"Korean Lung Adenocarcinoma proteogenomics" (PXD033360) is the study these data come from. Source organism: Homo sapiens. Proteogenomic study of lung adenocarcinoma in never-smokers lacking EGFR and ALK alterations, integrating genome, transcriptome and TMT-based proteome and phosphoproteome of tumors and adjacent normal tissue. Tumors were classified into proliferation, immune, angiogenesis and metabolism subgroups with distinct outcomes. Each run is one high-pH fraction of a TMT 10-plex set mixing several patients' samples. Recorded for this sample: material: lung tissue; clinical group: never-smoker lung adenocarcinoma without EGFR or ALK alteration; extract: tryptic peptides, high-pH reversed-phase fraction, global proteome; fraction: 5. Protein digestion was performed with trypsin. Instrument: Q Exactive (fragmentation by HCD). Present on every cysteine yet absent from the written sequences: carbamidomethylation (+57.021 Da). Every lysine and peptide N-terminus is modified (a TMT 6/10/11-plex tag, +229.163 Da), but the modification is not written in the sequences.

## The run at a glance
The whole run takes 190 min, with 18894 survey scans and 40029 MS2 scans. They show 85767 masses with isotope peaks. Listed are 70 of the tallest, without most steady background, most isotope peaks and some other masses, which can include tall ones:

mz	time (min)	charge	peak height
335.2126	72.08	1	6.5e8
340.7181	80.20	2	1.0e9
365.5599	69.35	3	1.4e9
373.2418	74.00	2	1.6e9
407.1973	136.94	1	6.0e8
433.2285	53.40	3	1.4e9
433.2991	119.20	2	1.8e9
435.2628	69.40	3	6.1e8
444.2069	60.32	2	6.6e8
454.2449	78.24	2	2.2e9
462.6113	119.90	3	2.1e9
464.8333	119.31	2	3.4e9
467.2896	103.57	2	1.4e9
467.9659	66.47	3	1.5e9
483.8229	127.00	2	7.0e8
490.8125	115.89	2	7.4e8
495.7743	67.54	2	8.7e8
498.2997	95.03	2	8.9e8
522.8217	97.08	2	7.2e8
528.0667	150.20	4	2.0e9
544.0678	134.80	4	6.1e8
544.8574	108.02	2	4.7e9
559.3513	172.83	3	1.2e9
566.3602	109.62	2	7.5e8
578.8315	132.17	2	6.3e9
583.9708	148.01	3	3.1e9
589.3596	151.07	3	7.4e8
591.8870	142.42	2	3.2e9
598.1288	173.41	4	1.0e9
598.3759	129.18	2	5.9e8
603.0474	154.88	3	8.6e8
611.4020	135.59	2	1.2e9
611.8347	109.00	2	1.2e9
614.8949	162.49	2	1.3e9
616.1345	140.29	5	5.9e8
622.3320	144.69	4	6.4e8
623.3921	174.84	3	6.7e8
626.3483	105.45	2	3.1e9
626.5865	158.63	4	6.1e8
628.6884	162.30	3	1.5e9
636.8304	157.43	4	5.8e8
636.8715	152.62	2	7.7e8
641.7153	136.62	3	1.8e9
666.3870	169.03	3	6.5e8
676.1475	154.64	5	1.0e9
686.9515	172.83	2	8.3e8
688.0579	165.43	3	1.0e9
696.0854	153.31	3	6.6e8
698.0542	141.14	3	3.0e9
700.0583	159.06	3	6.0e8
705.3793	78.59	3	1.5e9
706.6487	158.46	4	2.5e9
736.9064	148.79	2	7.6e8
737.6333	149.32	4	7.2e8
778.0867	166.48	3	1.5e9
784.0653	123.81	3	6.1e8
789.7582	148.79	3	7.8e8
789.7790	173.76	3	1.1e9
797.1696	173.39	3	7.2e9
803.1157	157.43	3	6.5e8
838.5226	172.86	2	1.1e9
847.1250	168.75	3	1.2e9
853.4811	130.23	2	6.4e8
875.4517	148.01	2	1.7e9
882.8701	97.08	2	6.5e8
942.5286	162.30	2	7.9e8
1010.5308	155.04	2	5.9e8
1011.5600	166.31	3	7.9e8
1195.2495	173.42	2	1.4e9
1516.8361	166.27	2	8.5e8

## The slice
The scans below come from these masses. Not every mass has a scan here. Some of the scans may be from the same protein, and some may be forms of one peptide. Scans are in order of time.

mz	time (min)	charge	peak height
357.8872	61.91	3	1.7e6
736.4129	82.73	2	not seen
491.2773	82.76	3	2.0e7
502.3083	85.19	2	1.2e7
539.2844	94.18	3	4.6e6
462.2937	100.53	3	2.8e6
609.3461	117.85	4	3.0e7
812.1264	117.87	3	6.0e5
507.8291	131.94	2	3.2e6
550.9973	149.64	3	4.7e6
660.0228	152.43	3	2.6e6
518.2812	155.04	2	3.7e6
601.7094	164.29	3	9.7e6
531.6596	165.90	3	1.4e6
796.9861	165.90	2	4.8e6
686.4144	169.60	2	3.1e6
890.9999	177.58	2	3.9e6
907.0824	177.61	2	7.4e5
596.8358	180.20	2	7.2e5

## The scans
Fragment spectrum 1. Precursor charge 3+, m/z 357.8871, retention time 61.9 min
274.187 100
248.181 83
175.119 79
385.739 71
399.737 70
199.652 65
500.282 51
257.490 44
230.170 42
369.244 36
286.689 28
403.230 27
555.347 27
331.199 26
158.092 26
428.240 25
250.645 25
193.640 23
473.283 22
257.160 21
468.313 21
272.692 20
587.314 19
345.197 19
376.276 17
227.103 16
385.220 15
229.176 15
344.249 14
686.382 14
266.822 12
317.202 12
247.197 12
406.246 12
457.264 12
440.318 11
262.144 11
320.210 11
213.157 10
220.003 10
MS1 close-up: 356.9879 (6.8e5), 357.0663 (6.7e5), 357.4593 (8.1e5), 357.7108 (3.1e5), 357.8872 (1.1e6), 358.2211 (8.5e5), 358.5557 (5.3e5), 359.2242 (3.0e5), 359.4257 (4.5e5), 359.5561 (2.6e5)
Peptide: RVSPEVR, near certain, 99%
Protein: Leucine-rich repeat-containing protein 47 (LRRC47, Q8N1G4)
Annotated peaks:
- 158.092: y1-NH3+
- 175.119: y1+
- 193.640: b1++
- 227.103: int(PE)
- 230.170: whole tag
- 250.645: y4++
- 257.160: y2-NH3+
- 274.187: y2+
- 286.689: b3++
- 385.220: y3-H2O+
- 399.737: b5++
- 403.230: y3+
- 468.313: b2-NH3+
- 500.282: y4+
- 555.347: b3-NH3+
- 587.314: y5+
- 686.382: y6+

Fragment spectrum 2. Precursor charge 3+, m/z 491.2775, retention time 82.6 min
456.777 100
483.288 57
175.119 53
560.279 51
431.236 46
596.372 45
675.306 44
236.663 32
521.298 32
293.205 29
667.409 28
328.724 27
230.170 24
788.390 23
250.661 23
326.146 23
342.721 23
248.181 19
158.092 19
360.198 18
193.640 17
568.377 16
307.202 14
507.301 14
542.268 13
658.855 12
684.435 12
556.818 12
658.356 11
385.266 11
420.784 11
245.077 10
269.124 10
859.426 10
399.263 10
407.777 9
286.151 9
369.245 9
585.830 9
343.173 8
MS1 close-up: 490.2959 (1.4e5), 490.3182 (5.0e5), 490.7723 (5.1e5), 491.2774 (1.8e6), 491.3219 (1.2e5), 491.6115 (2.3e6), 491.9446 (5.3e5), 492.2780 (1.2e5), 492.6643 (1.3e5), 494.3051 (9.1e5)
Peptide: RNLALDEAGQR, near certain, 99%
Protein: Plasma membrane ascorbate-dependent reductase CYBRD1 (CYBRD1, Q53TN4)
Annotated peaks:
- 158.092: y1-NH3+
- 175.119: y1+
- 193.640: b1++
- 230.170: whole tag
- 245.077: int(DE)
- 250.661: b2++
- 286.151: y2-NH3+
- 307.202: b3++
- 342.721: b4++
- 343.173: y3-NH3+
- 360.198: y3+
- 399.263: b5++
- 431.236: y4+
- 456.777: b6++
- 483.288: b2-NH3+
- 521.298: b7++
- 542.268: y5-H2O+
- 556.818: b8++
- 560.279: y5+
- 596.372: b3-NH3+
- 667.409: b4-NH3+
- 675.306: y6+
- 684.435: b4+
- 788.390: y7+
- 859.426: y8+

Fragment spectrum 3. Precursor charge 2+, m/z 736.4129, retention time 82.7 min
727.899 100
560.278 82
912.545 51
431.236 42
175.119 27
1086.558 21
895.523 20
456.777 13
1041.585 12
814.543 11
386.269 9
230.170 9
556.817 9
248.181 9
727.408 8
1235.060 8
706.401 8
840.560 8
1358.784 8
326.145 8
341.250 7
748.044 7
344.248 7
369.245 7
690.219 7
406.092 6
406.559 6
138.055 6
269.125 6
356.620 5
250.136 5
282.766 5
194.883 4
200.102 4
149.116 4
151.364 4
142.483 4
Same neutral mass as scan 2, at another charge and at about the same time. Recurring here: that scan's b6++, b8++, y1+, y4+ and y5+.
Peptide: RNLALDEAGQR, near certain, 98%
Protein: Plasma membrane ascorbate-dependent reductase CYBRD1 (CYBRD1, Q53TN4)
Annotated peaks:
- 175.119: y1+
- 230.170: whole tag
- 386.269: b1+
- 431.236: y4+
- 456.777: b6++
- 556.817: b8++
- 560.278: y5+
- 727.408: precursor-H2O++
- 727.899: precursor-NH3++
- 895.523: b6-NH3+
- 912.545: b6+
- 1041.585: b7+
- 1086.558: y10+

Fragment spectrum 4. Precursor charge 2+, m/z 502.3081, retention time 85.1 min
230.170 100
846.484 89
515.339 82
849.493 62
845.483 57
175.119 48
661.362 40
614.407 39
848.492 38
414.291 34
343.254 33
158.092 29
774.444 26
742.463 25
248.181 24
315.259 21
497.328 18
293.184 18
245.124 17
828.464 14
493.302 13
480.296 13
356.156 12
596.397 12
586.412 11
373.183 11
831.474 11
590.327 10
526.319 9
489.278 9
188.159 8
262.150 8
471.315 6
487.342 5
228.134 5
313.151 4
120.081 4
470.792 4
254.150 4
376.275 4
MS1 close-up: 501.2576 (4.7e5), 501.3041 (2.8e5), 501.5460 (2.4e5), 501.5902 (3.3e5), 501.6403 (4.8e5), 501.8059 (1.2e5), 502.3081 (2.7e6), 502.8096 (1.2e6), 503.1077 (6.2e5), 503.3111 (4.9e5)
Peptide: LATVQSR, near certain, 99%
Protein: Envoplakin (EVPL, Q92817)
Annotated peaks:
- 158.092: y1-NH3+
- 175.119: y1+
- 228.134: int(VQ)
- 230.170: whole tag
- 245.124: y2-NH3+
- 262.150: y2+
- 315.259: a1+
- 343.254: b1+
- 373.183: y3-NH3+
- 414.291: b2+
- 487.342: a3+
- 489.278: y4+
- 493.302: precursor-H2O++
- 497.328: b3-H2O+
- 515.339: b3+
- 586.412: a4+
- 590.327: y5+
- 596.397: b4-H2O+
- 614.407: b4+
- 661.362: y6+
- 742.463: b5+

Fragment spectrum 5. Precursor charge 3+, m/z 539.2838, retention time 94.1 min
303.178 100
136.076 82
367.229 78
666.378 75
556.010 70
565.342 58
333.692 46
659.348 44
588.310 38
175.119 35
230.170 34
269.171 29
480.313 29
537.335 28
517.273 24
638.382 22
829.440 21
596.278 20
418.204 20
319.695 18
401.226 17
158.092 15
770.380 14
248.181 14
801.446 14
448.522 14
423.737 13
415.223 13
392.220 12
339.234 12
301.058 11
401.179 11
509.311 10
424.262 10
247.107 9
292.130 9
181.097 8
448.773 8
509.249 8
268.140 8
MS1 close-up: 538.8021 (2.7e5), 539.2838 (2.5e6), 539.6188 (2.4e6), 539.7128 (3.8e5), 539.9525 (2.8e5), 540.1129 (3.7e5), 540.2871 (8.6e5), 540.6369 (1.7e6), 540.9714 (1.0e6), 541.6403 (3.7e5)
Peptide: HLGEYQAAVDGAR, near certain, 99%
Protein: Clathrin heavy chain 1 (CLTC, Q00610)
Annotated peaks:
- 136.076: imm. Y
- 158.092: y1-NH3+
- 175.119: y1+
- 230.170: whole tag
- 269.171: b3++
- 292.130: int(YQ)
- 303.178: y3+
- 333.692: b4++
- 339.234: a1+
- 367.229: b1+
- 401.179: y4-NH3+
- 415.223: b5++
- 418.204: y4+
- 480.313: b2+
- 517.273: y5+
- 537.335: b3+
- 588.310: y6+
- 638.382: a4+
- 659.348: y7+
- 666.378: b4+
- 770.380: y8-NH3+
- 801.446: a5+
- 829.440: b5+

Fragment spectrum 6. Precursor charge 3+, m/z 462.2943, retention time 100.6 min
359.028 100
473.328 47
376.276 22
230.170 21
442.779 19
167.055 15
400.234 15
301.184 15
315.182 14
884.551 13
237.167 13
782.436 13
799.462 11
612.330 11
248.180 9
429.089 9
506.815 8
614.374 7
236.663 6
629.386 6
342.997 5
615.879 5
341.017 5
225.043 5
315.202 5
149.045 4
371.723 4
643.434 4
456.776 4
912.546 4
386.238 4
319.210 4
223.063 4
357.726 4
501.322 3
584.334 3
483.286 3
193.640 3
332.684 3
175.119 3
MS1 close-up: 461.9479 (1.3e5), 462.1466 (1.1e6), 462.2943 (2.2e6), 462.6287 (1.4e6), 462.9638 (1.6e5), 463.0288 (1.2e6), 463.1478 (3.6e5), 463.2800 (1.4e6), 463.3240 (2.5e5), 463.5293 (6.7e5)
Peptide: RNELGLPK, near certain, 99%
Protein: Proto-oncogene vav (VAV1, P15498)
Annotated peaks:
- 193.640: b1++
- 230.170: whole tag
- 237.167: y2++
- 315.182: b3++
- 371.723: b4++
- 376.276: y1+
- 400.234: b5++
- 456.776: b6++
- 473.328: y2+
- 483.286: b2-NH3+
- 612.330: b3-NH3+
- 643.434: y4+
- 782.436: b5-NH3+
- 799.462: b5+
- 884.551: a6+
- 912.546: b6+

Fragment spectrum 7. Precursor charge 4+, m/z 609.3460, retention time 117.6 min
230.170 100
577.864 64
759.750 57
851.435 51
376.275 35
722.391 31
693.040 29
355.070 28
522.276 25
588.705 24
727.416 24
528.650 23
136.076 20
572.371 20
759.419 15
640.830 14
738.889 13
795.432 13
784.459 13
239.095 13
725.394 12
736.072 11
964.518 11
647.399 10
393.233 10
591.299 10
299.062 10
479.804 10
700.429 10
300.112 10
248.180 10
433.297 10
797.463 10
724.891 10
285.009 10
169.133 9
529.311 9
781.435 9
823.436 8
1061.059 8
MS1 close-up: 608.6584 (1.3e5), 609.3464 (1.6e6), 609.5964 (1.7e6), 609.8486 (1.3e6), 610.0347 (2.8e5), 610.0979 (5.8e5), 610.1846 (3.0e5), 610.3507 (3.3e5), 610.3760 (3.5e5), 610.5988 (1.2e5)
Peptide: YESLELCRPVLQQGRK, near certain, 99%
Protein: Clathrin heavy chain 1 (CLTC, Q00610)
Annotated peaks:
- 136.076: imm. Y
- 230.170: whole tag
- 376.275: y1+
- 393.233: b1+
- 479.804: y6++
- 522.276: b2+
- 528.650: y11+++
- 572.371: y3-NH3+
- 577.864: y8++
- 591.299: b3-H2O+
- 640.830: b8++
- 647.399: y9-NH3++
- 700.429: y4-NH3+
- 722.391: b4+
- 727.416: y10-NH3++
- 738.889: b10++
- 795.432: b11++
- 823.436: a5+
- 851.435: b5+
- 964.518: b6+

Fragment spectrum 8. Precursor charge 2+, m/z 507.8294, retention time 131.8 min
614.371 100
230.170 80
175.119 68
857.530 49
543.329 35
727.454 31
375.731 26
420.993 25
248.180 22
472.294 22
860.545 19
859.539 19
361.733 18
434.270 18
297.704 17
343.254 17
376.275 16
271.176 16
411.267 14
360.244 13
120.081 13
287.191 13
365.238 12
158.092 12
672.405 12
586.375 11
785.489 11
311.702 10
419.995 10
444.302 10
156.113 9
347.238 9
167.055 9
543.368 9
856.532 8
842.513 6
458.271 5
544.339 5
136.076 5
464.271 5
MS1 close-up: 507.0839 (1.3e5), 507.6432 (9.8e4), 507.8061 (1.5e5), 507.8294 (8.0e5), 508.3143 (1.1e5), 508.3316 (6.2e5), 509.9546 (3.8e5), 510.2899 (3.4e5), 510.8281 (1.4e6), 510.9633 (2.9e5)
Peptide: LEAAILR, near certain, 98%
Protein: Envoplakin (EVPL, Q92817)
Annotated peaks:
- 158.092: y1-NH3+
- 175.119: y1+
- 230.170: whole tag
- 271.176: y2-NH3+
- 343.254: b1+
- 444.302: a2+
- 472.294: b2+
- 543.329: b3+
- 586.375: a4+
- 614.371: b4+
- 672.405: y6+
- 727.454: b5+

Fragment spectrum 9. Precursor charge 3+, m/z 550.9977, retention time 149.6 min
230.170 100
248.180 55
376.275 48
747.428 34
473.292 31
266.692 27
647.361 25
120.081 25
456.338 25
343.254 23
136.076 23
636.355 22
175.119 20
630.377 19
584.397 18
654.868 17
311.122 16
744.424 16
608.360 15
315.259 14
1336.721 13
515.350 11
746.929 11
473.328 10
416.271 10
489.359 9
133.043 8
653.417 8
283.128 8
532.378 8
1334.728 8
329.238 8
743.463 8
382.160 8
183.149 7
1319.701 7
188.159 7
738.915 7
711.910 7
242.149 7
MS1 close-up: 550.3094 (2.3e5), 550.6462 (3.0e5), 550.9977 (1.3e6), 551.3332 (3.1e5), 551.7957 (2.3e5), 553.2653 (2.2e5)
Peptide: ILQCFLDRK, near certain, 99%
Protein: Cysteine protease ATG4A (ATG4A, Q8WYN0)
Annotated peaks:
- 120.081: imm. F
- 133.043: imm. C(cam)
- 230.170: whole tag
- 266.692: y2++
- 315.259: a1+
- 343.254: b1+
- 376.275: y1+
- 456.338: b2+
- 515.350: y2-NH3+
- 532.378: y2+
- 584.397: b3+
- 630.377: y3-NH3+
- 654.868: y8++
- 743.463: y4-NH3+
- 744.424: b4+

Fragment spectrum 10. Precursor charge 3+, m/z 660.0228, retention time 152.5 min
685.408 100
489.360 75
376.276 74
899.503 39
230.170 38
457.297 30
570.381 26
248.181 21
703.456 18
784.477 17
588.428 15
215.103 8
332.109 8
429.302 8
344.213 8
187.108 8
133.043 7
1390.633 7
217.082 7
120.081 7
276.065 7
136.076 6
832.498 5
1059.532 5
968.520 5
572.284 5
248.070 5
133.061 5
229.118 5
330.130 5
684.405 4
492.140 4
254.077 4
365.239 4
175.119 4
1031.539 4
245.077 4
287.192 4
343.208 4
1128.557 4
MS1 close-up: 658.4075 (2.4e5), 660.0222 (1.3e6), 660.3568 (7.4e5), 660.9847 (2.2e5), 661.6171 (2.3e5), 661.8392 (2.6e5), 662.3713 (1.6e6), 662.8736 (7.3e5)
Peptide: GGLLDVDCSEDVIK, near certain, 99%
Protein: Clathrin heavy chain 1 (CLTC, Q00610)
Annotated peaks:
- 133.043: imm. C(cam)
- 187.108: int(DV-CO)
- 215.103: int(DV)
- 217.082: int(SE)
- 229.118: int(LD)
- 230.170: whole tag
- 245.077: int(ED)
- 248.070: int(CS)
- 276.065: int(DC)
- 287.192: b1+
- 330.130: int(DVD)
- 332.109: int(SED)
- 344.213: b2+
- 376.276: y1+
- 429.302: a3+
- 457.297: b3+
- 489.360: y2+
- 492.140: int(DCSE)
- 570.381: b4+
- 588.428: y3+
- 685.408: b5+
- 703.456: y4+
- 784.477: b6+
- 832.498: y5+
- 899.503: b7+
- 1031.539: a8+
- 1059.532: b8+
- 1128.557: b9-H2O+
- 1390.633: b11+

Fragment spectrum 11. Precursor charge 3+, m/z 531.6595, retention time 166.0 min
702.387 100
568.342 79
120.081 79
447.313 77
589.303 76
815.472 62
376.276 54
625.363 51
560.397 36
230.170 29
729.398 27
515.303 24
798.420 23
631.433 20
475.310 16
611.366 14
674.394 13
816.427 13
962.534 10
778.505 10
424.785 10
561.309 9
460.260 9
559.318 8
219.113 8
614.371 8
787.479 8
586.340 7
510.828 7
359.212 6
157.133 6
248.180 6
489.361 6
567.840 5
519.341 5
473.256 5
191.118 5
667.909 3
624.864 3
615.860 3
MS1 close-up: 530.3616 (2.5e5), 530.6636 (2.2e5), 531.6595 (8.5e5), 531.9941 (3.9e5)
Peptide: ETELIFALAK, near certain, 99%
Protein: Clathrin heavy chain 1 (CLTC, Q00610) (or a close relative)
Annotated peaks:
- 120.081: imm. F
- 191.118: int(FA-CO)
- 219.113: int(FA)
- 230.170: whole tag
- 359.212: b1+
- 376.276: y1+
- 447.313: y2+
- 460.260: b2+
- 560.397: y3+
- 561.309: a3+
- 589.303: b3+
- 631.433: y4+
- 674.394: a4+
- 702.387: b4+
- 778.505: y5+
- 787.479: a5+
- 815.472: b5+
- 962.534: b6+

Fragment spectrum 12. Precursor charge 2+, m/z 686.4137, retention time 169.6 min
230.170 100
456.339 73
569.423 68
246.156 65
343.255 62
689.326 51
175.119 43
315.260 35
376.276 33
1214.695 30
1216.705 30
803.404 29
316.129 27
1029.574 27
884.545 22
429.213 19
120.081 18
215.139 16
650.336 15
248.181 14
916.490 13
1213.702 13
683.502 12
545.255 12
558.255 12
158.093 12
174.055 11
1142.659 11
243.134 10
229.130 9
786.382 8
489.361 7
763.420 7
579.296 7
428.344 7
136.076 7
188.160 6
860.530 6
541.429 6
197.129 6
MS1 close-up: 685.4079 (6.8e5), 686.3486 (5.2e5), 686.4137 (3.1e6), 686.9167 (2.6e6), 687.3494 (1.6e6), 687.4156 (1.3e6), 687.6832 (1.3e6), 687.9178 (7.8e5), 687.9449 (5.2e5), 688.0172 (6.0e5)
Peptide: LLLPW[+31.9898]LEAR, very likely, 90%
Protein: Clathrin heavy chain 1 (CLTC, Q00610)
Annotated peaks:
- 158.093: y1-NH3+
- 175.119: y1+
- 215.139: int(LE-CO)
- 229.130: y2-NH3+
- 230.170: whole tag
- 243.134: int(LE)
- 246.156: y2+
- 315.260: a1+
- 316.129: int(PW[+31.9898])
- 343.255: b1+
- 428.344: a2+
- 429.213: int(LPW[+31.9898])
- 456.339: b2+
- 541.429: a3+
- 558.255: int(PW[+31.9898]LE)
- 569.423: b3+
- 689.326: y5-NH3+
- 786.382: y6-NH3+
- 803.404: y6+
- 884.545: b5+
- 916.490: y7+
- 1029.574: y8+

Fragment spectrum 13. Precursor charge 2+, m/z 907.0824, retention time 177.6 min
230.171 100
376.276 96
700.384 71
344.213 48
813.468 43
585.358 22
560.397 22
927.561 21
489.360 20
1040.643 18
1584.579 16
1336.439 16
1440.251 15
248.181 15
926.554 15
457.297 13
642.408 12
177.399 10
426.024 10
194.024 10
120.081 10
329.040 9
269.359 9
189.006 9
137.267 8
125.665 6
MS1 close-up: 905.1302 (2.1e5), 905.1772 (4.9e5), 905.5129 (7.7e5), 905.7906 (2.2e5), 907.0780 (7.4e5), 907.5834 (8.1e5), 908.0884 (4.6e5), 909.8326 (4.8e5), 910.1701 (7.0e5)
Peptide: NLQN[+0.9840]LLILTAIK, near certain, 99%
Protein: Clathrin heavy chain 1 (CLTC, Q00610) (or a close relative)
Annotated peaks:
- 230.171: whole tag
- 344.213: b1+
- 376.276: y1+
- 457.297: b2+
- 489.360: y2+
- 560.397: y3+
- 585.358: b3+
- 700.384: b4+
- 813.468: b5+
- 926.554: b6+

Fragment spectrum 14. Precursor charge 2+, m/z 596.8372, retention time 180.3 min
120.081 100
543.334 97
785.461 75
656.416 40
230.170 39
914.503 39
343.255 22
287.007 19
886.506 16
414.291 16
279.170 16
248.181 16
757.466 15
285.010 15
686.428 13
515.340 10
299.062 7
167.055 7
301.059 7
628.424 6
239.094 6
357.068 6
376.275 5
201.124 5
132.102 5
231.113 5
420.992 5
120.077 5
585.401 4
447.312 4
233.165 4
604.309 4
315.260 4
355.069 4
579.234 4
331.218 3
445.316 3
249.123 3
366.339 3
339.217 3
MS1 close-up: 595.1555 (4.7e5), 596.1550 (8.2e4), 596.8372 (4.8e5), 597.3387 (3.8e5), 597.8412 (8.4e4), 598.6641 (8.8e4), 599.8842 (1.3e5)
Peptide: LAELEEFI, near certain, 99%
Protein: Clathrin heavy chain 1 (CLTC, Q00610)
Annotated peaks:
- 120.081: imm. F
- 132.102: y1+
- 230.170: whole tag
- 279.170: y2+
- 315.260: a1+
- 343.255: b1+
- 414.291: b2+
- 515.340: a3+
- 543.334: b3+
- 628.424: a4+
- 656.416: b4+
- 757.466: a5+
- 785.461: b5+
- 886.506: a6+
- 914.503: b6+

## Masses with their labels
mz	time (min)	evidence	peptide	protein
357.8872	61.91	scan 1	RVSPEVR	LRRC47
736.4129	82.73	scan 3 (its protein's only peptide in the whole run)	RNLALDEAGQR	CYBRD1 (rests on one peptide)
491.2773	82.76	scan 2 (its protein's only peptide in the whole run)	RNLALDEAGQR	CYBRD1 (rests on one peptide)
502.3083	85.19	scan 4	LATVQSR	EVPL
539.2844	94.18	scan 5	HLGEYQAAVDGAR	CLTC
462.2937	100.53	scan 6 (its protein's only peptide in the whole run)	RNELGLPK	VAV1 (rests on one peptide)
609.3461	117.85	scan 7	YESLELCRPVLQQGRK	CLTC
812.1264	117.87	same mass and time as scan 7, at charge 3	YESLELCRPVLQQGRK	CLTC
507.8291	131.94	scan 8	LEAAILR	EVPL
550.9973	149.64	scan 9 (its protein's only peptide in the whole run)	ILQCFLDRK	ATG4A (rests on one peptide)
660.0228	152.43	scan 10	GGLLDVDCSEDVIK	CLTC
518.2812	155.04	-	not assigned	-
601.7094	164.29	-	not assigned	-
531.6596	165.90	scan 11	ETELIFALAK	CLTC (or a close relative)
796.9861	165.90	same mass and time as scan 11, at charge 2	ETELIFALAK	CLTC (or a close relative)
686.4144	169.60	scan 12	LLLPW[+31.9898]LEAR	CLTC
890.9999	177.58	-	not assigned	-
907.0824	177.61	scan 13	NLQN[+0.9840]LLILTAIK	CLTC (or a close relative)
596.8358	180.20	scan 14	LAELEEFI	CLTC

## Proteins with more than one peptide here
- Scans 4 and 8: 2 peptides of Envoplakin (EVPL, Q92817). These scans cover residues 492-498 and 1641-1647 of its 2033 residues.
- Scans 5, 7, 10, 11, 12, 13 and 14: 7 peptides of Clathrin heavy chain 1 (CLTC, Q00610). These scans cover residues 430-445, 817-830, 857-865, 1023-1034, 1170-1179, 1183-1190 and 1233-1245 of its 1675 residues. 2 of the peptides could also come from a close relative.